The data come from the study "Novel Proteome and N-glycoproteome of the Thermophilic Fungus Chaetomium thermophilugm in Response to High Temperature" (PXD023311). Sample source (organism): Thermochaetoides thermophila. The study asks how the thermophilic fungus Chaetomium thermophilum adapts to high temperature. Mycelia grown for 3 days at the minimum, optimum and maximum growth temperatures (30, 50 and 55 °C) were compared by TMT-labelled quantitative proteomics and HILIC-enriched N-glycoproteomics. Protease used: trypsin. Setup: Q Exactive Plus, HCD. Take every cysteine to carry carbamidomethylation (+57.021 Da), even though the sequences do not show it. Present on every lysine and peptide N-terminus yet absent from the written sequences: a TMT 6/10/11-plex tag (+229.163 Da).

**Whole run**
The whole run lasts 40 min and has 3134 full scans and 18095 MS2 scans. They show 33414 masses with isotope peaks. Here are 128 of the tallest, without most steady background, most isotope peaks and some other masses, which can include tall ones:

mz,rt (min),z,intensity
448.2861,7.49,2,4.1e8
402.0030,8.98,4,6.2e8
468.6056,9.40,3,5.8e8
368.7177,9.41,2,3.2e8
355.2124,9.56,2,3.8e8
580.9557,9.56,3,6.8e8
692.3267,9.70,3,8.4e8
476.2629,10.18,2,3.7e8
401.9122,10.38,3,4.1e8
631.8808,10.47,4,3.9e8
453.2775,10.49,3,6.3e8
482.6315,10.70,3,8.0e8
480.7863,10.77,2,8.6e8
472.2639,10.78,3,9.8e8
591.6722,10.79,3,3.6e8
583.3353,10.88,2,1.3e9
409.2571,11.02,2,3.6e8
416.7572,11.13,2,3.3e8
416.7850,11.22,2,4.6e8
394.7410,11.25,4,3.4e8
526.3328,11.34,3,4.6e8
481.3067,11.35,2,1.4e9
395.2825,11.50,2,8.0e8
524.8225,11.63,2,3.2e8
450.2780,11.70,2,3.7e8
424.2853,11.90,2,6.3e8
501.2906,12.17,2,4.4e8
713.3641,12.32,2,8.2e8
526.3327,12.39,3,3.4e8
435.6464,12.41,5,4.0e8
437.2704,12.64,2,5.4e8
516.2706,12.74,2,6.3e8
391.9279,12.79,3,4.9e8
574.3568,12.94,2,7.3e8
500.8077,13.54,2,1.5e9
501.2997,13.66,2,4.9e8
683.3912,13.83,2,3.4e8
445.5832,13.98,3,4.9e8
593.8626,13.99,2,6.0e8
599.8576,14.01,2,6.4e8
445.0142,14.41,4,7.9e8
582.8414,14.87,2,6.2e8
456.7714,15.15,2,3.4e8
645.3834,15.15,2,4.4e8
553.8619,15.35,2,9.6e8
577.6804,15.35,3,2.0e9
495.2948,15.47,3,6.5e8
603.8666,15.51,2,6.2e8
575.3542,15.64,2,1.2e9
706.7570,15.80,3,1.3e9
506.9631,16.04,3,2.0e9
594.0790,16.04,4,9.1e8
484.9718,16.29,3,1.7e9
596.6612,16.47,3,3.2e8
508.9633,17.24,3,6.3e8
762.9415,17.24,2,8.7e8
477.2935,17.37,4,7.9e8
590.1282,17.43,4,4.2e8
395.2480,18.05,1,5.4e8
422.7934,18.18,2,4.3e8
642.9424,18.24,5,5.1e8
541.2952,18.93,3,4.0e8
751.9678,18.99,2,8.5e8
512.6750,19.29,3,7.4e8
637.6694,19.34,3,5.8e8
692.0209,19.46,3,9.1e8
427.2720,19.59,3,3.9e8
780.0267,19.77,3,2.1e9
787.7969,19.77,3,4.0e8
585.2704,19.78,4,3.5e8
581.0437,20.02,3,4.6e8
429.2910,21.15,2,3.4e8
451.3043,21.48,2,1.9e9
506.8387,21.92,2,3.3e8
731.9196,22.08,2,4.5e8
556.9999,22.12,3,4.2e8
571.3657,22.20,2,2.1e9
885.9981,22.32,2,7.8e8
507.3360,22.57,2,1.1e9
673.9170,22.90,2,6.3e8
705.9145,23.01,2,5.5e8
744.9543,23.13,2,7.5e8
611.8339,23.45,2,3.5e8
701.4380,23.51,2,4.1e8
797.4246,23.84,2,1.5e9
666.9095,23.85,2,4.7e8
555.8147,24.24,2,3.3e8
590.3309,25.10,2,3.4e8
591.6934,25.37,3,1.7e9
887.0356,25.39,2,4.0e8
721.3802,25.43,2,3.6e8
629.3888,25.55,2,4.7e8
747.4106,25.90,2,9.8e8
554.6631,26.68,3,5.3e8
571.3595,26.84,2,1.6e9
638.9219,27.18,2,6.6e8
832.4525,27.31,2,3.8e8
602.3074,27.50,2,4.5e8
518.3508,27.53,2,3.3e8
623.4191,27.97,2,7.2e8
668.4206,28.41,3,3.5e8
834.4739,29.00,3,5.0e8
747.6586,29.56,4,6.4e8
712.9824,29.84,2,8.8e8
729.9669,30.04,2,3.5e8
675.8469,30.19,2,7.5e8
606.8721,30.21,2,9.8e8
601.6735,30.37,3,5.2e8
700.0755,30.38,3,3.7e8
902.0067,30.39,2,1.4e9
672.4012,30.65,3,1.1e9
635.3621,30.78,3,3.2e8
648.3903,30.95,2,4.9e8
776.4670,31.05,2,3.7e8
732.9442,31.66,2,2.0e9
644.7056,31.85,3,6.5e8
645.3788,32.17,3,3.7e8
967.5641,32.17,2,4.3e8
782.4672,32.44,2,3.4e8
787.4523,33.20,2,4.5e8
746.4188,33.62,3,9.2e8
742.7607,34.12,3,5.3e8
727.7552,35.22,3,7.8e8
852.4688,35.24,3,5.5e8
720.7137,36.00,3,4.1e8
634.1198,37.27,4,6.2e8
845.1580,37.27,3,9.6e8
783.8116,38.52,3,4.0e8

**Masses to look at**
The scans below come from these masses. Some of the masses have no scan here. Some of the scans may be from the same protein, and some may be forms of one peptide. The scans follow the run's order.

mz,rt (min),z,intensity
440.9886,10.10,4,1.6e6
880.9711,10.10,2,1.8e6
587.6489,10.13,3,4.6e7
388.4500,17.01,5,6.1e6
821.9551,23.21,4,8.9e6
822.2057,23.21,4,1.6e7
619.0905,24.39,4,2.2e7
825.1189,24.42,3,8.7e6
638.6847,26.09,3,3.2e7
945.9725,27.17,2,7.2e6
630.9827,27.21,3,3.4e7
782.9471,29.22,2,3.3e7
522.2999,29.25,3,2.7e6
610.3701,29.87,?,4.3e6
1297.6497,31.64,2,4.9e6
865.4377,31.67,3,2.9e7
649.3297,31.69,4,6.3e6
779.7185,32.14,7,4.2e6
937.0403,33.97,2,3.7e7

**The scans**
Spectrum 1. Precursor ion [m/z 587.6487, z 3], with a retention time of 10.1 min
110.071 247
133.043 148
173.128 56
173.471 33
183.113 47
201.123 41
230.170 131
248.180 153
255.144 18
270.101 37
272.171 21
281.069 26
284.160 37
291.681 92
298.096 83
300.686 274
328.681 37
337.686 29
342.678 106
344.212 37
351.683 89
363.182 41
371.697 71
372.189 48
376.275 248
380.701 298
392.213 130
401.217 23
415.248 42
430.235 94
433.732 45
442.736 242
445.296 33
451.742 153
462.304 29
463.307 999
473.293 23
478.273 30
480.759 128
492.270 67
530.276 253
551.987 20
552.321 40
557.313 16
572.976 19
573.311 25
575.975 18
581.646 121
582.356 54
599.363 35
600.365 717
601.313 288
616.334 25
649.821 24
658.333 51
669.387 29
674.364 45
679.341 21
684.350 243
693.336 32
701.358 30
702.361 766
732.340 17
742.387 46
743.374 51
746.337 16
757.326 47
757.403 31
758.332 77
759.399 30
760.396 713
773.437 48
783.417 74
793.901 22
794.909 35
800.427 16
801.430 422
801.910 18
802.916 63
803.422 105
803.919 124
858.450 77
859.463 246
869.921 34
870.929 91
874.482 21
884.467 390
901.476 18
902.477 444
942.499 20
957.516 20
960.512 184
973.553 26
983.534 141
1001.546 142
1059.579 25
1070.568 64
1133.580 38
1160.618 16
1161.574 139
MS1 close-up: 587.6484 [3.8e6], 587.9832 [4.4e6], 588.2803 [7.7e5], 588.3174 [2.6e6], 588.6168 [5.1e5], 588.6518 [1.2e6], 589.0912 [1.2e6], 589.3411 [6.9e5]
Suggested sequence: NADATVTVCHSK [almost certain]
Fragment matches: 376.28 (y1), 463.31 (y2), 600.37 (y3), 300.69 (y3^2+), 760.40 (y4), 380.70 (y4^2+), 859.46 (y5), 430.24 (y5^2+), 960.51 (y6), 480.76 (y6^2+), 1059.58 (y7), 1160.62 (y8), 616.33 (y9^2+), 344.21 (b1), 415.25 (b2), 530.28 (b3), 601.31 (b4), 702.36 (b5), 801.43 (b6), 902.48 (b7), 1001.55 (b8), 1161.57 (b9), 649.82 (b10^2+), 693.34 (b11^2+), 445.30 (y2-H2O), 582.36 (y3-H2O), 291.68 (y3-H2O^2+), 742.39 (y4-H2O), 743.37 (y4-NH3), 371.70 (y4-H2O^2+), 372.19 (y4-NH3^2+), 942.50 (y6-H2O), 684.35 (b5-H2O), 783.42 (b6-H2O), 884.47 (b7-H2O), 983.53 (b8-H2O), 674.36 (a5), 773.44 (a6), 874.48 (a7), 973.55 (a8), 1133.58 (a9), 581.65 (precursor-H2O^3+), 173.13 (TV-CO internal), 183.11 (TV-H2O internal), 201.12 (TV internal), 270.10 (CH-CO internal), 298.10 (CH internal), 110.07 (imm(H)), 133.04 (imm(C(cam))), 230.17 (intact tag)

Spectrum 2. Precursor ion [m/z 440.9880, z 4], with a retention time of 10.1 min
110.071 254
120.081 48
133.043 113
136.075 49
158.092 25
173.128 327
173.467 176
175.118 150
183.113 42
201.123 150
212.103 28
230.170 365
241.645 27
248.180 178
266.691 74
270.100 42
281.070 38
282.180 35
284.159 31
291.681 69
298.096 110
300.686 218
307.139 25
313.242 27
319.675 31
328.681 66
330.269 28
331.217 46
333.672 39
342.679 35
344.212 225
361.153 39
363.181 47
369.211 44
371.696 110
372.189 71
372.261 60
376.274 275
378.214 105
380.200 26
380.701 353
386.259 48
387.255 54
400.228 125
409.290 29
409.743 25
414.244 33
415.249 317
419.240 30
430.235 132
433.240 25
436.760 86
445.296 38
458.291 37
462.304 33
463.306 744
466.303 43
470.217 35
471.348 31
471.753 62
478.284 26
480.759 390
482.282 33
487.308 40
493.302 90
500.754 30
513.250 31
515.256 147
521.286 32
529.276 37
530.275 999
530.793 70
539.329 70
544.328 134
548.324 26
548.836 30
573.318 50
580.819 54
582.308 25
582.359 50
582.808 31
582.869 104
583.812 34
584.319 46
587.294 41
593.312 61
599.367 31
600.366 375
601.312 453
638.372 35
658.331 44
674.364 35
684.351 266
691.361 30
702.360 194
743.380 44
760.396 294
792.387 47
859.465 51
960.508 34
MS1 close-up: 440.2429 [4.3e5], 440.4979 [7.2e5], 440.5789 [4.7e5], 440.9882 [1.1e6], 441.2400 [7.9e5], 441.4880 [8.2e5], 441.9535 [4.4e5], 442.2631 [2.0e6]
Same neutral mass as scan 1, in a different charge state and at about the same time. Recurring here: that scan's y3, y3^2+, y4, y4^2+, y5, y5^2+, y6 and y6^2+.
Suggested sequence: NADATVTVCHSK [almost certain]
Fragment matches: 376.27 (y1), 463.31 (y2), 600.37 (y3), 300.69 (y3^2+), 760.40 (y4), 380.70 (y4^2+), 859.47 (y5), 430.24 (y5^2+), 960.51 (y6), 480.76 (y6^2+), 580.82 (y8^2+), 344.21 (b1), 415.25 (b2), 530.28 (b3), 601.31 (b4), 702.36 (b5), 445.30 (y2-H2O), 582.36 (y3-H2O), 291.68 (y3-H2O^2+), 371.70 (y4-H2O^2+), 372.19 (y4-NH3^2+), 471.75 (y6-H2O^2+), 521.29 (y7-H2O^2+), 513.25 (b3-NH3), 684.35 (b5-H2O), 387.26 (a2), 573.32 (a4), 674.36 (a5), 173.13 (TV-CO internal), 183.11 (TV-H2O internal), 201.12 (TV internal), 270.10 (CH-CO internal), 298.10 (CH internal), 361.15 (TVC internal), 110.07 (imm(H)), 133.04 (imm(C(cam))), 230.17 (intact tag)

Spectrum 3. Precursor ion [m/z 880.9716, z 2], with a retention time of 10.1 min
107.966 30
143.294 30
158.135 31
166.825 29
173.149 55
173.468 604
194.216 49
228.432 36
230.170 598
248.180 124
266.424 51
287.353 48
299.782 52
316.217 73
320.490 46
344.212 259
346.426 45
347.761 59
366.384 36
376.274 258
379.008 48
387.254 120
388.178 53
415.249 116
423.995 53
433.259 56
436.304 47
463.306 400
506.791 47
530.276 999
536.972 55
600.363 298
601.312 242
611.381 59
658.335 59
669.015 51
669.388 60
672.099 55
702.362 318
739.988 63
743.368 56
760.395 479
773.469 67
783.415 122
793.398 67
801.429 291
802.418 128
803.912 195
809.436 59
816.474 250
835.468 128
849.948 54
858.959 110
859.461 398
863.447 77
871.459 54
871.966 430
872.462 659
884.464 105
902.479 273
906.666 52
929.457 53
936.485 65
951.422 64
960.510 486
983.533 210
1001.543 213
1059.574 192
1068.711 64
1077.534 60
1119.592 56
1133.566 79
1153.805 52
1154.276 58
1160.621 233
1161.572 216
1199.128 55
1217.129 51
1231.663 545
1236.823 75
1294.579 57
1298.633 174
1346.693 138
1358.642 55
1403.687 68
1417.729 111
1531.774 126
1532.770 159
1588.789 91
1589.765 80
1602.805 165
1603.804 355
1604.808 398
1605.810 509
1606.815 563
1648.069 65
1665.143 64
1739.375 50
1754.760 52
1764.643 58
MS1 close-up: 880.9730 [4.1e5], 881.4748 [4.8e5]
The same neutral mass as scan 1, at another charge and at about the same time. Shared peaks include scan 1's y1, y2, y3, y4, y5, y6, y7 and y8.
Suggested sequence: NADATVTVCHSK [almost certain]
Fragment matches: 376.27 (y1), 463.31 (y2), 600.36 (y3), 760.40 (y4), 859.46 (y5), 960.51 (y6), 1059.57 (y7), 1160.62 (y8), 1231.66 (y9), 1346.69 (y10), 1417.73 (y11), 344.21 (b1), 415.25 (b2), 530.28 (b3), 601.31 (b4), 702.36 (b5), 801.43 (b6), 902.48 (b7), 1001.54 (b8), 1161.57 (b9), 1298.63 (b10), 743.37 (y4-NH3), 783.42 (b6-H2O), 884.46 (b7-H2O), 983.53 (b8-H2O), 316.22 (a1), 387.25 (a2), 871.97 (precursor-H2O^2+), 872.46 (precursor-NH3^2+), 230.17 (intact tag)

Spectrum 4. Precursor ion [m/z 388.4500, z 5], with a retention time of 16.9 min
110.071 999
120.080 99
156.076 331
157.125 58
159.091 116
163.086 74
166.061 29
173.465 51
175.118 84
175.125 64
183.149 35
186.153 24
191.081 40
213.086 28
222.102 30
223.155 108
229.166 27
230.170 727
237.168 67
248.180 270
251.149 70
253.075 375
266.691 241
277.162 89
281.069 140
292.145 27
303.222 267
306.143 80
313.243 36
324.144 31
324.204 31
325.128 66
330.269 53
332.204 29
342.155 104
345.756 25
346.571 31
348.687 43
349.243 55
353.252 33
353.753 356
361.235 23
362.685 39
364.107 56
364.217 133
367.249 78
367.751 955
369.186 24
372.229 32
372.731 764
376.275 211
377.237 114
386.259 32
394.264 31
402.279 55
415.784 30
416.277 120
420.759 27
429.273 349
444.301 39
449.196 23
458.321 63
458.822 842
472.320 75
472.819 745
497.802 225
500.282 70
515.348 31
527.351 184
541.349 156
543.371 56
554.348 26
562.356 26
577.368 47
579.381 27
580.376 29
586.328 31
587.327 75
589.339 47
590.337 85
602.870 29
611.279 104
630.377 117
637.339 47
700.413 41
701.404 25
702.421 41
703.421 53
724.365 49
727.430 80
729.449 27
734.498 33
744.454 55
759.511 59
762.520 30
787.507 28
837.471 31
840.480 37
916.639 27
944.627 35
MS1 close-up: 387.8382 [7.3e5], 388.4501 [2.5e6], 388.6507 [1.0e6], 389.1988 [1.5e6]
Suggested sequence: FKPIHLPDRK [almost certain]
Fragment matches: 376.28 (y1), 266.69 (y2^2+), 324.20 (y3^2+), 744.45 (y4), 372.73 (y4^2+), 429.27 (y5^2+), 497.80 (y6^2+), 332.20 (y6^3+), 554.35 (y7^2+), 602.87 (y8^2+), 377.24 (b1), 734.50 (b2), 367.75 (b2^2+), 416.28 (b3^2+), 944.63 (b4), 472.82 (b4^2+), 541.35 (b5^2+), 361.24 (b5^3+), 515.35 (y2-NH3), 630.38 (y3-NH3), 727.43 (y4-NH3), 364.22 (y4-NH3^2+), 420.76 (y5-NH3^2+), 349.24 (a1), 916.64 (a4), 213.09 (PD internal), 223.16 (IH-CO internal), 251.15 (IH internal), 369.19 (PDR internal), 110.07 (imm(H)), 120.08 (imm(F)), 230.17 (intact tag)

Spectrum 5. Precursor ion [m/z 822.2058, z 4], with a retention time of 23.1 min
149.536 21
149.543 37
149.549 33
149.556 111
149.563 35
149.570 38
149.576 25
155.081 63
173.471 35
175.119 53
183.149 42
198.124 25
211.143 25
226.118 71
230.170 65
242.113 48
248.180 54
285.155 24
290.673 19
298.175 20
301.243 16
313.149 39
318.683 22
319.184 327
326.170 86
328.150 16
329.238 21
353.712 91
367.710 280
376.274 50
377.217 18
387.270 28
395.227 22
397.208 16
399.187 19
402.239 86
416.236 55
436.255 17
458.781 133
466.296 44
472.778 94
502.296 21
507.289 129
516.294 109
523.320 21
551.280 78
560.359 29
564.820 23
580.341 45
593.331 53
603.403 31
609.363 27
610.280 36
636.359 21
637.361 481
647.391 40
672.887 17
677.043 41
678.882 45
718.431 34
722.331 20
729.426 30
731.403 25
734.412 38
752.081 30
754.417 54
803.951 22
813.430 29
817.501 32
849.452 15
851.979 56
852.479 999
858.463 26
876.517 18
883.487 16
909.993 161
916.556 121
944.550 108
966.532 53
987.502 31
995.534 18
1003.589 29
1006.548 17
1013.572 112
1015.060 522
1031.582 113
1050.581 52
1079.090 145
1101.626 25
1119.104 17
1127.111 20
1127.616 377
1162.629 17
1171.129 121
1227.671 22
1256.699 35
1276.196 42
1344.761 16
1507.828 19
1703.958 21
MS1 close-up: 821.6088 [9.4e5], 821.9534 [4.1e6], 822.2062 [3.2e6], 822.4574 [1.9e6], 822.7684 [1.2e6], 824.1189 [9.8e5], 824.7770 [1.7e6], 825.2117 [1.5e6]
Suggested sequence: VHGGGPPISPGAPLDPVYKEENVEVLR with an M+1 precursor [almost certain]
Fragment matches: 175.12 (y1), 387.27 (y3), 729.43 (y6), 858.46 (y7), 987.50 (y8), 1344.76 (y9), 672.89 (y9^2+), 1507.83 (y10), 754.42 (y10^2+), 803.95 (y11^2+), 1703.96 (y12), 852.48 (y12^2+), 909.99 (y13^2+), 966.53 (y14^2+), 1015.06 (y15^2+), 677.04 (y15^3+), 1050.58 (y16^2+), 1079.09 (y17^2+), 1127.62 (y18^2+), 752.08 (y18^3+), 1171.13 (y19^2+), 1227.67 (y20^2+), 1276.20 (y21^2+), 883.49 (y22^3+), 329.24 (b1), 466.30 (b2), 523.32 (b3), 580.34 (b4), 290.67 (b4^2+), 637.36 (b5), 319.18 (b5^2+), 734.41 (b6), 367.71 (b6^2+), 416.24 (b7^2+), 944.55 (b8), 472.78 (b8^2+), 1031.58 (b9), 516.29 (b9^2+), 564.82 (b10^2+), 593.33 (b11^2+), 1256.70 (b12), 1006.55 (y15-NH3^2+), 1119.10 (y18-NH3^2+), 1013.57 (b9-H2O), 507.29 (b9-H2O^2+), 301.24 (a1), 609.36 (a5), 916.56 (a8), 1003.59 (a9), 155.08 (GP internal), 183.15 (PI-CO internal), 211.14 (PI internal), 226.12 (PGA internal), 242.11 (SPG internal), 298.18 (PIS internal), 313.15 (SPGA internal), 326.17 (PLD internal), 395.23 (PPIS internal), 397.21 (APLD internal), 436.26 (PGAPL internal), 551.28 (PGAPLD internal), 230.17 (intact tag)

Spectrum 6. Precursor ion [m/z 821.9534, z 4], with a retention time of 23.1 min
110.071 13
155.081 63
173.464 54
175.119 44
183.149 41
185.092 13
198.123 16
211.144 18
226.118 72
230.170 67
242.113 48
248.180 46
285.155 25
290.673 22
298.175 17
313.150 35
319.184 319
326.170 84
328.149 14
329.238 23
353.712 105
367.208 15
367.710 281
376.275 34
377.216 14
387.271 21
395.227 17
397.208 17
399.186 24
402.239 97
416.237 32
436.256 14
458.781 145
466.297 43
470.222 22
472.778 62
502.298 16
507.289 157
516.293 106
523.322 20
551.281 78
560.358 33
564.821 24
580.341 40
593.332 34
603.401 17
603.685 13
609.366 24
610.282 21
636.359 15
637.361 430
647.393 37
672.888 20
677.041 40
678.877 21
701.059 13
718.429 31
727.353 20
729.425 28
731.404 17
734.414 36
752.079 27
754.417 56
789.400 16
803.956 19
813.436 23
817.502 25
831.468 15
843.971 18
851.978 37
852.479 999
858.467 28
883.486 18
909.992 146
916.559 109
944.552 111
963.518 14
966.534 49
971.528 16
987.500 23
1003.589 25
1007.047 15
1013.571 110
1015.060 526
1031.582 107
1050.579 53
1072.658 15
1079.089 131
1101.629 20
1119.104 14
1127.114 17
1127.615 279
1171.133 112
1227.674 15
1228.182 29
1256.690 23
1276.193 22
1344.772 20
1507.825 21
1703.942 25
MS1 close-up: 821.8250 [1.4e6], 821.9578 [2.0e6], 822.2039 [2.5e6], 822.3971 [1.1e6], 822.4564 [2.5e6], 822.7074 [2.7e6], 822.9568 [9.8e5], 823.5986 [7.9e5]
Suggested sequence: VHGGGPPISPGAPLDPVYKEENVEVLR [almost certain]
Fragment matches: 175.12 (y1), 387.27 (y3), 729.43 (y6), 858.47 (y7), 987.50 (y8), 1344.77 (y9), 672.89 (y9^2+), 1507.83 (y10), 754.42 (y10^2+), 803.96 (y11^2+), 1703.94 (y12), 852.48 (y12^2+), 909.99 (y13^2+), 966.53 (y14^2+), 1015.06 (y15^2+), 677.04 (y15^3+), 1050.58 (y16^2+), 1079.09 (y17^2+), 1127.62 (y18^2+), 752.08 (y18^3+), 1171.13 (y19^2+), 1227.67 (y20^2+), 1276.19 (y21^2+), 883.49 (y22^3+), 329.24 (b1), 466.30 (b2), 523.32 (b3), 580.34 (b4), 290.67 (b4^2+), 637.36 (b5), 319.18 (b5^2+), 734.41 (b6), 367.71 (b6^2+), 831.47 (b7), 416.24 (b7^2+), 944.55 (b8), 472.78 (b8^2+), 1031.58 (b9), 516.29 (b9^2+), 564.82 (b10^2+), 593.33 (b11^2+), 1256.69 (b12), 843.97 (y12-NH3^2+), 1119.10 (y18-NH3^2+), 1013.57 (b9-H2O), 507.29 (b9-H2O^2+), 609.37 (a5), 916.56 (a8), 1003.59 (a9), 155.08 (GP internal), 183.15 (PI-CO internal), 185.09 (SP internal), 211.14 (PI internal), 226.12 (PGA internal), 242.11 (SPG internal), 298.18 (PIS internal), 313.15 (SPGA internal), 326.17 (PLD internal), 395.23 (PPIS internal), 397.21 (APLD internal), 436.26 (PGAPL internal), 551.28 (PGAPLD internal), 110.07 (imm(H)), 230.17 (intact tag), 1228.18 (y20^2+ isotope)

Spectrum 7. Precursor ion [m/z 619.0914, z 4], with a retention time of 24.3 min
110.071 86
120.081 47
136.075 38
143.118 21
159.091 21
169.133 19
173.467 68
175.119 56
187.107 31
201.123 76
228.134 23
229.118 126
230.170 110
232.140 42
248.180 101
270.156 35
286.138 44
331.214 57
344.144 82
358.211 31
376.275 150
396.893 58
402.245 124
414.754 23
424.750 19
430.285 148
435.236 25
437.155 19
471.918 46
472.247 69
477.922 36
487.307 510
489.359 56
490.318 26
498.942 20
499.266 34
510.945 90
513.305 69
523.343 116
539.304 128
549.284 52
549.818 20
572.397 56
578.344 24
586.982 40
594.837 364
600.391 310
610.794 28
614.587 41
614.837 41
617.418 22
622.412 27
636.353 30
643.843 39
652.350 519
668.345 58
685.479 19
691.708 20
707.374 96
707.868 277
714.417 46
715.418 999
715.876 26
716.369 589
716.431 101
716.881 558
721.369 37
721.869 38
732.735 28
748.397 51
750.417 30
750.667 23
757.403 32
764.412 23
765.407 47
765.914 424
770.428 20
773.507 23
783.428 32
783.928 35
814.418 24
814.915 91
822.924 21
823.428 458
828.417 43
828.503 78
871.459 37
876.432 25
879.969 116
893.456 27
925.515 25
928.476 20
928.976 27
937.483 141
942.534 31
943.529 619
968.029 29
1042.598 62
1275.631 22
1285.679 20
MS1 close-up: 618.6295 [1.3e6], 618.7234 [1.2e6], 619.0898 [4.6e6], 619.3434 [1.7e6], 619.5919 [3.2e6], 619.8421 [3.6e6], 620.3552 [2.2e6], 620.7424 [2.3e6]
Suggested sequence: TVGIDLDVQDYKEHAVGR [almost certain]
Fragment matches: 175.12 (y1), 232.14 (y2), 402.25 (y4), 539.30 (y5), 270.16 (y5^2+), 668.35 (y6), 513.31 (y7^2+), 594.84 (y8^2+), 396.89 (y8^3+), 652.35 (y9^2+), 435.24 (y9^3+), 477.92 (y10^3+), 765.91 (y11^2+), 510.95 (y11^3+), 823.43 (y12^2+), 549.28 (y12^3+), 879.97 (y13^2+), 586.98 (y13^3+), 937.48 (y14^2+), 331.21 (b1), 430.29 (b2), 487.31 (b3), 600.39 (b4), 715.42 (b5), 828.50 (b6), 943.53 (b7), 1042.60 (b8), 1285.68 (b10), 968.03 (b13^2+), 643.84 (y9-NH3^2+), 707.37 (y10-H2O^2+), 707.87 (y10-NH3^2+), 757.40 (y11-NH3^2+), 814.42 (y12-H2O^2+), 814.92 (y12-NH3^2+), 871.46 (y13-NH3^2+), 928.48 (y14-H2O^2+), 928.98 (y14-NH3^2+), 925.52 (b7-H2O), 572.40 (a4), 614.59 (precursor-H2O^4+), 614.84 (precursor-NH3^4+), 201.12 (ID-CO internal), 228.13 (VQ internal), 229.12 (ID internal), 286.14 (GID internal), 344.14 (DLD internal), 636.35 (DYK internal), 764.41 (QDYK internal), 110.07 (imm(H)), 136.08 (imm(Y)), 230.17 (intact tag)

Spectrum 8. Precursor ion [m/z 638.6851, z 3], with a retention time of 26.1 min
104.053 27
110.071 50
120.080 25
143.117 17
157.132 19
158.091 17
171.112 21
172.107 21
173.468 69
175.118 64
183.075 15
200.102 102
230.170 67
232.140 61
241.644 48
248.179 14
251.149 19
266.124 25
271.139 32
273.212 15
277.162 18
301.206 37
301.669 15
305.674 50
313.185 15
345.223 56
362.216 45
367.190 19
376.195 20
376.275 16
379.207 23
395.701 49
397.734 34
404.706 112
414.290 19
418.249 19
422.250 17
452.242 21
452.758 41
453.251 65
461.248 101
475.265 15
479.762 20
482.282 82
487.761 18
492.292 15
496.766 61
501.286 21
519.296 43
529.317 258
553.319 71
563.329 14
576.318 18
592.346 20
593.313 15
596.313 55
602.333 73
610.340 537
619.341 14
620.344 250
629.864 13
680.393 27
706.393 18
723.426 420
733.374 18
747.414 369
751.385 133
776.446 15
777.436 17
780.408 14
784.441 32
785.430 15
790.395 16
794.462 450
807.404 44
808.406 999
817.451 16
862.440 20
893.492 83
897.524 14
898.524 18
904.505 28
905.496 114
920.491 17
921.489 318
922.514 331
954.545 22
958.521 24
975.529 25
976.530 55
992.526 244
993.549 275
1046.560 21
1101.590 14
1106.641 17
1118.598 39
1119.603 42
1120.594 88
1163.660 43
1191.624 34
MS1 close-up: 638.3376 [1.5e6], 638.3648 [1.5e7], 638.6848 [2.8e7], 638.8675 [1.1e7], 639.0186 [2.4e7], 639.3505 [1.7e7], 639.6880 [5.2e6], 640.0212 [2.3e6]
Suggested sequence: STTTMGLAQALGAHLGR [almost certain]
Fragment matches: 175.12 (y1), 232.14 (y2), 345.22 (y3), 482.28 (y4), 241.64 (y4^2+), 553.32 (y5), 277.16 (y5^2+), 610.34 (y6), 305.67 (y6^2+), 723.43 (y7), 362.22 (y7^2+), 794.46 (y8), 397.73 (y8^2+), 922.51 (y9), 993.55 (y10), 1106.64 (y11), 1163.66 (y12), 418.25 (b2), 519.30 (b3), 620.34 (b4), 751.39 (b5), 808.41 (b6), 921.49 (b7), 992.53 (b8), 1120.59 (b9), 1191.62 (b10), 158.09 (y1-NH3), 593.31 (y6-NH3), 706.39 (y7-NH3), 777.44 (y8-NH3), 905.50 (y9-NH3), 453.25 (y9-NH3^2+), 976.53 (y10-NH3), 501.29 (b3-H2O), 602.33 (b4-H2O), 733.37 (b5-H2O), 790.40 (b6-H2O), 592.35 (a4), 780.41 (a6), 893.49 (a7), 143.12 (GL-CO internal), 171.11 (GL internal), 172.11 (AQ-CO internal), 200.10 (AQ internal), 251.15 (HL internal), 266.12 (GAH internal), 271.14 (AQA internal), 313.19 (LAQ internal), 104.05 (imm(M)), 110.07 (imm(H)), 230.17 (intact tag)
Another precursor seems to contribute: ALDPSALGFR [z=2] - 379.21 (y3), 414.29 (b2), 492.29 (y4), 529.32 (b3), 563.33 (y5), 747.41 (y7), 784.44 (b6), 862.44 (y8), 897.52 (b7), 954.55 (b8), 975.53 (y9)

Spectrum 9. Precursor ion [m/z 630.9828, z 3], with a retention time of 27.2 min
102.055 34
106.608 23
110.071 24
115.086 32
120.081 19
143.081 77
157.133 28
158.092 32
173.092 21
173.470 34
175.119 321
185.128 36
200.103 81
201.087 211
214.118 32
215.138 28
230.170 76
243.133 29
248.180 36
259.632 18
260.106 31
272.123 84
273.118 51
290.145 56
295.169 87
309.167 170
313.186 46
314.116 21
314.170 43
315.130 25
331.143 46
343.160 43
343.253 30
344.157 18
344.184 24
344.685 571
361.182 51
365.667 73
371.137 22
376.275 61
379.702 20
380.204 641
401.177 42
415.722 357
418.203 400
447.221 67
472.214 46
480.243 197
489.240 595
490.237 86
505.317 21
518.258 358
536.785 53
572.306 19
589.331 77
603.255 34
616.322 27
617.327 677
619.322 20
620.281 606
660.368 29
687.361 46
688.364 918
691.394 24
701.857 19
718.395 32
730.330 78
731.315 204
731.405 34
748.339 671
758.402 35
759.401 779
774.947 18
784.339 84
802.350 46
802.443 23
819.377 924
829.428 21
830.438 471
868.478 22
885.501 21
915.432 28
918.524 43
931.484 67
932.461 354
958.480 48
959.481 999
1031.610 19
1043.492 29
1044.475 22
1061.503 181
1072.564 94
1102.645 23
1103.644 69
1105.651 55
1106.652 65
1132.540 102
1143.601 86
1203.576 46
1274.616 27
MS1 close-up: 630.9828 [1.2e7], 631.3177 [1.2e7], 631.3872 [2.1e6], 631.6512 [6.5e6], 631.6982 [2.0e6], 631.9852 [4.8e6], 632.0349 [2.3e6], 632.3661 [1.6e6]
Suggested sequence: GCAVAAAELAQMAGADR [almost certain]
Fragment matches: 175.12 (y1), 290.15 (y2), 361.18 (y3), 418.20 (y4), 489.24 (y5), 620.28 (y6), 748.34 (y7), 819.38 (y8), 932.46 (y9), 1061.50 (y10), 1132.54 (y11), 1203.58 (y12), 1274.62 (y13), 447.22 (b2), 518.26 (b3), 617.33 (b4), 688.36 (b5), 759.40 (b6), 830.44 (b7), 959.48 (b8), 1072.56 (b9), 1143.60 (b10), 158.09 (y1-NH3), 273.12 (y2-NH3), 344.16 (y3-NH3), 401.18 (y4-NH3), 472.21 (y5-NH3), 603.26 (y6-NH3), 730.33 (y7-H2O), 731.32 (y7-NH3), 365.67 (y7-H2O^2+), 802.35 (y8-NH3), 915.43 (y9-NH3), 1043.49 (y10-H2O), 1044.48 (y10-NH3), 589.33 (a4), 660.37 (a5), 731.41 (a6), 802.44 (a7), 931.48 (a8), 115.09 (AA-CO internal), 143.08 (AA internal), 157.13 (LA-CO internal), 173.09 (AE-CO internal), 185.13 (LA internal), 200.10 (AQ internal), 201.09 (AE internal), 214.12 (AAA internal), 215.14 (EL-CO internal), 243.13 (EL internal), 260.11 (QM internal), 272.12 (AAE internal), 313.19 (LAQ internal), 314.17 (AEL internal), 315.13 (AGAD internal), 331.14 (CAV internal), 343.16 (AAAE internal), 102.06 (imm(E)), 230.17 (intact tag)

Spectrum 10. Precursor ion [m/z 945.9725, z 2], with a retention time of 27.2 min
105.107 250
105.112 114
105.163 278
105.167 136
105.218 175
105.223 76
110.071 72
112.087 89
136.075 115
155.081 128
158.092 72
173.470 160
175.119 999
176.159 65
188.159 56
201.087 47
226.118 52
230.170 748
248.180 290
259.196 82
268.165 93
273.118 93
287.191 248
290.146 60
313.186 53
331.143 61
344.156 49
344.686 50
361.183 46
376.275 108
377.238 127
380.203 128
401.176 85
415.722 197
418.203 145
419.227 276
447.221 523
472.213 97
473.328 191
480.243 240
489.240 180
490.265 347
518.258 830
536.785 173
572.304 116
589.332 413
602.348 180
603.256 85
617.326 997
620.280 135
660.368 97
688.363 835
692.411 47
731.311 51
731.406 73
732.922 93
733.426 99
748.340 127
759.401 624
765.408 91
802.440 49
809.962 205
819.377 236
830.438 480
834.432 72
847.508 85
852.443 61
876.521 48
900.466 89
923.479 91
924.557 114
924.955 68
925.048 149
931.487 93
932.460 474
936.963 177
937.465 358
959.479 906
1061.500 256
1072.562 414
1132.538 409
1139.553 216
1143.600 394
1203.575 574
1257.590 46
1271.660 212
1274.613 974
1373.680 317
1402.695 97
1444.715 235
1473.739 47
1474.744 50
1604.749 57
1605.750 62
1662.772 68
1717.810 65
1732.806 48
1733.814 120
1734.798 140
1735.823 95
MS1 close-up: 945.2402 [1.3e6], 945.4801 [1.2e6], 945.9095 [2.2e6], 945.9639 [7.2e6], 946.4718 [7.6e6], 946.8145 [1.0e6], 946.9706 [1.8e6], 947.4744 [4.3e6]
Same neutral mass as scan 9, in a different charge state and at about the same time. Shared peaks include that scan's y6, y7, y8, y9, y10, y11, y12 and y13.
Suggested sequence: GCAVAAAELAQMAGADR [almost certain]
Fragment matches: 175.12 (y1), 290.15 (y2), 361.18 (y3), 418.20 (y4), 489.24 (y5), 620.28 (y6), 748.34 (y7), 819.38 (y8), 932.46 (y9), 1061.50 (y10), 1132.54 (y11), 1203.58 (y12), 1274.61 (y13), 1373.68 (y14), 1444.72 (y15), 1604.75 (y16), 287.19 (b1), 447.22 (b2), 518.26 (b3), 617.33 (b4), 688.36 (b5), 759.40 (b6), 830.44 (b7), 959.48 (b8), 1072.56 (b9), 1143.60 (b10), 1271.66 (b11), 1402.70 (b12), 1473.74 (b13), 158.09 (y1-NH3), 273.12 (y2-NH3), 344.16 (y3-NH3), 401.18 (y4-NH3), 472.21 (y5-NH3), 603.26 (y6-NH3), 731.31 (y7-NH3), 1257.59 (y13-NH3), 259.20 (a1), 419.23 (a2), 490.27 (a3), 589.33 (a4), 660.37 (a5), 731.41 (a6), 802.44 (a7), 931.49 (a8), 936.96 (precursor-H2O^2+), 937.47 (precursor-NH3^2+), 201.09 (AE internal), 313.19 (LAQ internal), 331.14 (CAV internal), 112.09 (imm(R-NH3)), 230.17 (intact tag), 1474.74 (b13 isotope), 1605.75 (y16 isotope)

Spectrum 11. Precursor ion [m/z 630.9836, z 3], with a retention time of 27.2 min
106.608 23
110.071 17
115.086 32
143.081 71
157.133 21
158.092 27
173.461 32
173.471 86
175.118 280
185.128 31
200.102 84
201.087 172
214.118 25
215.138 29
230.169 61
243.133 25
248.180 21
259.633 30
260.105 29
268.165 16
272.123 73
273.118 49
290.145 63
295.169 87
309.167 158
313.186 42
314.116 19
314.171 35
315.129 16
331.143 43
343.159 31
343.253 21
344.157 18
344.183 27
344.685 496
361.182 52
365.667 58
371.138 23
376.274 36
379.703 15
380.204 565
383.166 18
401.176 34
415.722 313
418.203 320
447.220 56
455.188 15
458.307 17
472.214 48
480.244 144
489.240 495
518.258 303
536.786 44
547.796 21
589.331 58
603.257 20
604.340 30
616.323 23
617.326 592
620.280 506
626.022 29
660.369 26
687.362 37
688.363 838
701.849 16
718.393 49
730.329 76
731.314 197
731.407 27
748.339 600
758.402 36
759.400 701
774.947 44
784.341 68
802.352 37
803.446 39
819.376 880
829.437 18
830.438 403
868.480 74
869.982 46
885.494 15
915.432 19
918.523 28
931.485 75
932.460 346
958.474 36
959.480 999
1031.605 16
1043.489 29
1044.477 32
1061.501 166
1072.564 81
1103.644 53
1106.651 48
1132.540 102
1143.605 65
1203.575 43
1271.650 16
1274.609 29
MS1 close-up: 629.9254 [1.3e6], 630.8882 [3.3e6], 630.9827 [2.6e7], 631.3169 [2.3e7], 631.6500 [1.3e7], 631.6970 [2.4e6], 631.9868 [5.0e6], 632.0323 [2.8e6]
The same neutral mass as scan 10, in a different charge state and at about the same time. Recurring here: that scan's y6, y7, y8, y9, y10, y11, y12 and y13.
Suggested sequence: GCAVAAAELAQMAGADR [almost certain]
Fragment matches: 175.12 (y1), 290.15 (y2), 361.18 (y3), 418.20 (y4), 489.24 (y5), 620.28 (y6), 748.34 (y7), 819.38 (y8), 932.46 (y9), 1061.50 (y10), 1132.54 (y11), 1203.58 (y12), 1274.61 (y13), 447.22 (b2), 518.26 (b3), 617.33 (b4), 688.36 (b5), 759.40 (b6), 830.44 (b7), 959.48 (b8), 1072.56 (b9), 1143.61 (b10), 1271.65 (b11), 158.09 (y1-NH3), 273.12 (y2-NH3), 344.16 (y3-NH3), 401.18 (y4-NH3), 472.21 (y5-NH3), 603.26 (y6-NH3), 730.33 (y7-H2O), 731.31 (y7-NH3), 365.67 (y7-H2O^2+), 802.35 (y8-NH3), 915.43 (y9-NH3), 1043.49 (y10-H2O), 1044.48 (y10-NH3), 589.33 (a4), 660.37 (a5), 731.41 (a6), 931.49 (a8), 115.09 (AA-CO internal), 143.08 (AA internal), 157.13 (LA-CO internal), 185.13 (LA internal), 200.10 (AQ internal), 201.09 (AE internal), 214.12 (AAA internal), 215.14 (EL-CO internal), 243.13 (EL internal), 260.11 (QM internal), 272.12 (AAE internal), 313.19 (LAQ internal), 314.17 (AEL internal), 315.13 (AGAD internal), 331.14 (CAV internal), 343.16 (AAAE internal), 230.17 (intact tag)

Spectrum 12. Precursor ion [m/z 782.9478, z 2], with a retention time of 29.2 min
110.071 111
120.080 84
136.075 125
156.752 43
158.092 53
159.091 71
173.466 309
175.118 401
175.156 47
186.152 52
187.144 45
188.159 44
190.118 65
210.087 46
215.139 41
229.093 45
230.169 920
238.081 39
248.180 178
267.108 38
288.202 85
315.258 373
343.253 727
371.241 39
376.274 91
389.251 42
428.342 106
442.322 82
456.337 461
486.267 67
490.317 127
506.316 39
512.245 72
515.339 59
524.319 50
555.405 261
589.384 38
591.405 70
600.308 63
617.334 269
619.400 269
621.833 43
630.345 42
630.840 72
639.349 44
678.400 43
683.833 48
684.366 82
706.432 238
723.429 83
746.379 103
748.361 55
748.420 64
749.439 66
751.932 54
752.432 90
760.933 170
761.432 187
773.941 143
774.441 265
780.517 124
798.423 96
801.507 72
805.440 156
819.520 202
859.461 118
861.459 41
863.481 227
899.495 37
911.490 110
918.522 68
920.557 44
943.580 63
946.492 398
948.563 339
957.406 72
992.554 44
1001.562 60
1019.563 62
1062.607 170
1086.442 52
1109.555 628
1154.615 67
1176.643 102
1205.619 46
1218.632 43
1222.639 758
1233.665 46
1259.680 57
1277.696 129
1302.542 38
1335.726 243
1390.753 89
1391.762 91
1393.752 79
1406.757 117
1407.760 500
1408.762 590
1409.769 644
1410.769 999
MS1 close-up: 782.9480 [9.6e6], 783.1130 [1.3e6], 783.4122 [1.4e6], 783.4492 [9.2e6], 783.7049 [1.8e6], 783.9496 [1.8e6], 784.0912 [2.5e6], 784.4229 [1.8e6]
Suggested sequence: LLYSLENNTIR [almost certain]
Fragment matches: 175.12 (y1), 288.20 (y2), 389.25 (y3), 617.33 (y5), 746.38 (y6), 859.46 (y7), 946.49 (y8), 1109.56 (y9), 1222.64 (y10), 343.25 (b1), 456.34 (b2), 619.40 (b3), 706.43 (b4), 819.52 (b5), 948.56 (b6), 1062.61 (b7), 1176.64 (b8), 1277.70 (b9), 158.09 (y1-NH3), 371.24 (y3-H2O), 486.27 (y4-NH3), 600.31 (y5-NH3), 1205.62 (y10-NH3), 801.51 (b5-H2O), 1259.68 (b9-H2O), 315.26 (a1), 428.34 (a2), 591.41 (a3), 920.56 (a6), 773.94 (precursor-H2O^2+), 187.14 (TI-CO internal), 215.14 (TI internal), 229.09 (NN internal), 136.08 (imm(Y)), 230.17 (intact tag), 774.44 (precursor-H2O^2+ isotope)

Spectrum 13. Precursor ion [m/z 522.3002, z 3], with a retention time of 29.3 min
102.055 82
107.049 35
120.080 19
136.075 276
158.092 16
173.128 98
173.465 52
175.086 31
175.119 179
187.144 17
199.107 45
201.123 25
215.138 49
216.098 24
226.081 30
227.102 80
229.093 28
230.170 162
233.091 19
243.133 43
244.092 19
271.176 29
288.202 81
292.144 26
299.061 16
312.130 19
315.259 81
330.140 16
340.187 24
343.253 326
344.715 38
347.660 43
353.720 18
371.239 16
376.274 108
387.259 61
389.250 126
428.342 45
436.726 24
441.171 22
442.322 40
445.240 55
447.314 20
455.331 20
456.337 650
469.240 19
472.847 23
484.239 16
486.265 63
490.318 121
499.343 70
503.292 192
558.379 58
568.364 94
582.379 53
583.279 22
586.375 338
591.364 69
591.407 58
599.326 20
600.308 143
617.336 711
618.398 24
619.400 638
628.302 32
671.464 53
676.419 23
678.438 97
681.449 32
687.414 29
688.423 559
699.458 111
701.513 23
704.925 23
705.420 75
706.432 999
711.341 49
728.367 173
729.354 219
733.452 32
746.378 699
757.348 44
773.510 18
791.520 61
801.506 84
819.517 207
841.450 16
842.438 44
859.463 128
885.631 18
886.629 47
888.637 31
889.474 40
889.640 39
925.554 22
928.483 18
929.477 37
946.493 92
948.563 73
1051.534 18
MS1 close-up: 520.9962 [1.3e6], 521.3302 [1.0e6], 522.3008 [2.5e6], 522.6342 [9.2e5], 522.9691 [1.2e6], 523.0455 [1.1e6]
The same neutral mass as scan 12, in a different charge state and at about the same time. Shared peaks include that scan's b6, y1, y2, y3, y5, y6, y7 and y8.
Suggested sequence: LLYSLENNTIR [almost certain]
Fragment matches: 175.12 (y1), 288.20 (y2), 389.25 (y3), 503.29 (y4), 617.34 (y5), 746.38 (y6), 859.46 (y7), 946.49 (y8), 343.25 (b1), 456.34 (b2), 619.40 (b3), 706.43 (b4), 819.52 (b5), 948.56 (b6), 158.09 (y1-NH3), 271.18 (y2-NH3), 371.24 (y3-H2O), 486.27 (y4-NH3), 599.33 (y5-H2O), 600.31 (y5-NH3), 728.37 (y6-H2O), 729.35 (y6-NH3), 841.45 (y7-H2O), 842.44 (y7-NH3), 928.48 (y8-H2O), 688.42 (b4-H2O), 801.51 (b5-H2O), 315.26 (a1), 428.34 (a2), 591.41 (a3), 678.44 (a4), 791.52 (a5), 173.13 (SL-CO internal), 187.14 (TI-CO internal), 201.12 (SL internal), 215.14 (TI internal), 216.10 (NT internal), 226.08 (EN-H2O internal), 229.09 (NN internal), 243.13 (LE internal), 244.09 (EN internal), 312.13 (NNT-H2O internal), 330.14 (NNT internal), 102.06 (imm(E)), 136.08 (imm(Y)), 230.17 (intact tag)

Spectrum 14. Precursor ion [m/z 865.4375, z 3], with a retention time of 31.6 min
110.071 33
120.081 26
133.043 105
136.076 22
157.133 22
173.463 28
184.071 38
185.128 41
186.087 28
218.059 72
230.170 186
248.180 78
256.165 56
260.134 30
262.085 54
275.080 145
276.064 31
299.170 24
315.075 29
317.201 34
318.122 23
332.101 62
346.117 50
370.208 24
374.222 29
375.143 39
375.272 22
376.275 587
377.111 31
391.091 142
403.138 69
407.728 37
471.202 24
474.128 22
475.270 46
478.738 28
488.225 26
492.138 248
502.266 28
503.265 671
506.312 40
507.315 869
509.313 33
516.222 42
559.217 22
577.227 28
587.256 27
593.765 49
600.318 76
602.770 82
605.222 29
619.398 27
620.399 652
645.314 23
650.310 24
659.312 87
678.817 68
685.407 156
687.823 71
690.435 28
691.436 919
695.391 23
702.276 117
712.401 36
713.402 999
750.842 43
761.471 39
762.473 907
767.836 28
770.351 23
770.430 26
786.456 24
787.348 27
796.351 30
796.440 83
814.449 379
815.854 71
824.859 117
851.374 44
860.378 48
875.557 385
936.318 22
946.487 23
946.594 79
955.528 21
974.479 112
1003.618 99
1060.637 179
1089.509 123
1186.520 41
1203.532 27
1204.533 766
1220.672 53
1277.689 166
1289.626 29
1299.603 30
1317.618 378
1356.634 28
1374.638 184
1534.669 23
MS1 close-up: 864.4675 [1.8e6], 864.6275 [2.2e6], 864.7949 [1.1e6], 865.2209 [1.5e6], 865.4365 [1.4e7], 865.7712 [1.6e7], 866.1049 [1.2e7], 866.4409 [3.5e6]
Suggested sequence: SGEPITCDDIGCGGALAALMK [almost certain]
Fragment matches: 376.28 (y1), 507.32 (y2), 620.40 (y3), 691.44 (y4), 762.47 (y5), 875.56 (y6), 946.59 (y7), 1003.62 (y8), 1060.64 (y9), 1220.67 (y10), 1277.69 (y11), 317.20 (b1), 374.22 (b2), 503.27 (b3), 600.32 (b4), 713.40 (b5), 814.45 (b6), 974.48 (b7), 1089.51 (b8), 1204.53 (b9), 1317.62 (b10), 1374.64 (b11), 1534.67 (b12), 695.39 (b5-H2O), 796.44 (b6-H2O), 1186.52 (b9-H2O), 1299.60 (b10-H2O), 1356.63 (b11-H2O), 475.27 (a3), 685.41 (a5), 786.46 (a6), 946.49 (a7), 1289.63 (a10), 157.13 (AL-CO internal), 185.13 (AL internal), 186.09 (GGA internal), 218.06 (GC internal), 256.17 (ALA internal), 262.09 (TC internal), 275.08 (GCG internal), 276.06 (CD internal), 299.17 (GGAL internal), 332.10 (GCGG internal), 346.12 (CGGA internal), 377.11 (TCD internal), 391.09 (CDD internal), 492.14 (TCDD internal), 702.28 (PITCDD internal), 133.04 (imm(C(cam))), 230.17 (intact tag)

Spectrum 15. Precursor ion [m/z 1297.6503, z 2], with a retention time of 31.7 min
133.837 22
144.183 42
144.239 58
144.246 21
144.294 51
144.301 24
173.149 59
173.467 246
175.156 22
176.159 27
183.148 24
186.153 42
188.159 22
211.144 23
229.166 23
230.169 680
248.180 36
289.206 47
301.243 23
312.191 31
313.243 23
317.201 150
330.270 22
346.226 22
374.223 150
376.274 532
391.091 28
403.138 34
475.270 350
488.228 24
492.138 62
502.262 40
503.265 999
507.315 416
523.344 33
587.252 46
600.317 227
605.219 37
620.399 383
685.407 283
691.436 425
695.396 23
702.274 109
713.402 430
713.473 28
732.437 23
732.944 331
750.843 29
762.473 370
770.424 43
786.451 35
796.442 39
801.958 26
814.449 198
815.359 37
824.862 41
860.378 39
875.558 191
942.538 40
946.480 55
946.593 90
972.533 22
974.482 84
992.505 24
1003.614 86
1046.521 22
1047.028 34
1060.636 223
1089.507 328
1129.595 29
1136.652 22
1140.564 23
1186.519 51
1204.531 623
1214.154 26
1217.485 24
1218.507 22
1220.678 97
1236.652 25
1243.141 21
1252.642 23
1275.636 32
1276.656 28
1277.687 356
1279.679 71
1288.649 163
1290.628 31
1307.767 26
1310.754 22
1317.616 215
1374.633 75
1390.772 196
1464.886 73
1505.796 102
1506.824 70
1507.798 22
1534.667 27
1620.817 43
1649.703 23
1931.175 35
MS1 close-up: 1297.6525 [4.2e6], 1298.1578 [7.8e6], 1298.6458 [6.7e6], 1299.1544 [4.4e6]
The same neutral mass as scan 14, at another charge and at about the same time. Recurring here: scan 14's y3, y4, y5, y6, y7, y8, y9 and y11.
Suggested sequence: SGEPITCDDIGCGGALAALMK [almost certain]
Fragment matches: 376.27 (y1), 507.32 (y2), 620.40 (y3), 691.44 (y4), 762.47 (y5), 875.56 (y6), 946.59 (y7), 1003.61 (y8), 1060.64 (y9), 1277.69 (y11), 1390.77 (y12), 1505.80 (y13), 1620.82 (y14), 1046.52 (y18^2+), 317.20 (b1), 374.22 (b2), 503.27 (b3), 600.32 (b4), 713.40 (b5), 814.45 (b6), 974.48 (b7), 1089.51 (b8), 1204.53 (b9), 1317.62 (b10), 1374.63 (b11), 1534.67 (b12), 695.40 (b5-H2O), 796.44 (b6-H2O), 1186.52 (b9-H2O), 289.21 (a1), 346.23 (a2), 475.27 (a3), 685.41 (a5), 786.45 (a6), 946.48 (a7), 1288.65 (precursor-H2O^2+), 183.15 (PI-CO internal), 211.14 (PI internal), 312.19 (PIT internal), 391.09 (CDD internal), 492.14 (TCDD internal), 587.25 (PITCD internal), 702.27 (PITCDD internal), 230.17 (intact tag), 1047.03 (y18^2+ isotope)

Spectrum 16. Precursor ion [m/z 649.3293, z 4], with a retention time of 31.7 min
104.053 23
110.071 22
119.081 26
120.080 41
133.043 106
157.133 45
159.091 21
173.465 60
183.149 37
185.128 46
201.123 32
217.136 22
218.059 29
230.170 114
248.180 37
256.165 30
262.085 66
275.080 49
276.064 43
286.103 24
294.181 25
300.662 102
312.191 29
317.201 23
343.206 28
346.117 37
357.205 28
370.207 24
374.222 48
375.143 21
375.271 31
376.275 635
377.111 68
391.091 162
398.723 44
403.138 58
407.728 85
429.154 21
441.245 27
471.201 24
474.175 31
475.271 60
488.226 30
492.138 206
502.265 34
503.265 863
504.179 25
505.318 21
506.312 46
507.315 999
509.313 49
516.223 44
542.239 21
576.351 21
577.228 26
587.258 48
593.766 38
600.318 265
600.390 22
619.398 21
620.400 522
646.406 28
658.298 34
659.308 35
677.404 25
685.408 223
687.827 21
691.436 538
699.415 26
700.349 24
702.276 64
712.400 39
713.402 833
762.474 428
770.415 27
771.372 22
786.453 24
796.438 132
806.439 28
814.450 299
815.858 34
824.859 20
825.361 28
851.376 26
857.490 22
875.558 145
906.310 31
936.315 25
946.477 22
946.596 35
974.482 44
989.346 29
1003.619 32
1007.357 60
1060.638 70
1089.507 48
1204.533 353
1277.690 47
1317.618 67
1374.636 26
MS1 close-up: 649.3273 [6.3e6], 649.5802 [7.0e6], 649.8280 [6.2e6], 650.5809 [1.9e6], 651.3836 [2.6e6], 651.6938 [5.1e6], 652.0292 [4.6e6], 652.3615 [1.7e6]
The same neutral mass as scan 15, at another charge and at about the same time. Shared peaks include that scan's y3, y4, y5, y6, y7, y8, y9 and y11.
Suggested sequence: SGEPITCDDIGCGGALAALMK [almost certain]
Fragment matches: 376.28 (y1), 507.32 (y2), 620.40 (y3), 691.44 (y4), 762.47 (y5), 875.56 (y6), 946.60 (y7), 1003.62 (y8), 1060.64 (y9), 1277.69 (y11), 317.20 (b1), 374.22 (b2), 503.27 (b3), 600.32 (b4), 713.40 (b5), 814.45 (b6), 974.48 (b7), 1089.51 (b8), 1204.53 (b9), 1317.62 (b10), 1374.64 (b11), 796.44 (b6-H2O), 475.27 (a3), 685.41 (a5), 786.45 (a6), 157.13 (AL-CO internal), 185.13 (AL internal), 218.06 (GC internal), 256.17 (ALA internal), 262.09 (TC internal), 275.08 (GCG internal), 276.06 (CD internal), 294.18 (PIT-H2O internal), 312.19 (PIT internal), 346.12 (CGGA internal), 377.11 (TCD internal), 391.09 (CDD internal), 492.14 (TCDD internal), 702.28 (PITCDD internal), 104.05 (imm(M)), 133.04 (imm(C(cam))), 230.17 (intact tag)

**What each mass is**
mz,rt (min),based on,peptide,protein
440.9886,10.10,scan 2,NADATVTVCHSK,"C-1-tetrahydrofolate synthase, cytoplasmic (G0S9H4)"
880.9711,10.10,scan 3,NADATVTVCHSK,"C-1-tetrahydrofolate synthase, cytoplasmic (G0S9H4)"
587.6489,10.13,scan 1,NADATVTVCHSK,"C-1-tetrahydrofolate synthase, cytoplasmic (G0S9H4)"
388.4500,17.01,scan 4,FKPIHLPDRK,2-isopropylmalate synthase (G0S142)
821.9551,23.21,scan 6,VHGGGPPISPGAPLDPVYKEENVEVLR,"C-1-tetrahydrofolate synthase, cytoplasmic (G0S9H4)"
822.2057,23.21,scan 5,VHGGGPPISPGAPLDPVYKEENVEVLR with an M+1 precursor,"C-1-tetrahydrofolate synthase, cytoplasmic (G0S9H4)"
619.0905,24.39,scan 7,TVGIDLDVQDYKEHAVGR,2-isopropylmalate synthase (G0S142)
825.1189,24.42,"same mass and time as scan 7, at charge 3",TVGIDLDVQDYKEHAVGR,2-isopropylmalate synthase (G0S142)
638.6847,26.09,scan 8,STTTMGLAQALGAHLGR,"C-1-tetrahydrofolate synthase, cytoplasmic (G0S9H4)"
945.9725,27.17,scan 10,GCAVAAAELAQMAGADR,2-isopropylmalate synthase (G0S142)
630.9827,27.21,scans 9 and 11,GCAVAAAELAQMAGADR,2-isopropylmalate synthase (G0S142)
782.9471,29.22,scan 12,LLYSLENNTIR,"C-1-tetrahydrofolate synthase, cytoplasmic (G0S9H4)"
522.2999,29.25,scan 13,LLYSLENNTIR,"C-1-tetrahydrofolate synthase, cytoplasmic (G0S9H4)"
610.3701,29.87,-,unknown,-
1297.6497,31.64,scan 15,SGEPITCDDIGCGGALAALMK,"C-1-tetrahydrofolate synthase, cytoplasmic (G0S9H4)"
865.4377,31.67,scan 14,SGEPITCDDIGCGGALAALMK,"C-1-tetrahydrofolate synthase, cytoplasmic (G0S9H4)"
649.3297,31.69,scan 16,SGEPITCDDIGCGGALAALMK,"C-1-tetrahydrofolate synthase, cytoplasmic (G0S9H4)"
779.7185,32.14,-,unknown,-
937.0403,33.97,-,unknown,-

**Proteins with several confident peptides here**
- Scans 1, 2, 3, 5, 6, 8, 12, 13, 14, 15 and 16: 5 peptides of C-1-tetrahydrofolate synthase, cytoplasmic (CTHT_0045900, G0S9H4, Chaetomium thermophilum). These scans cover residues 318-329, 516-532, 725-745, 844-870 and 952-962 of its 1074 residues.
- Scans 4, 7, 9, 10 and 11: 3 peptides of 2-isopropylmalate synthase (CTHT_0012270, G0S142, Chaetomium thermophilum). These scans cover residues 14-23, 256-272 and 516-533 of its 614 residues.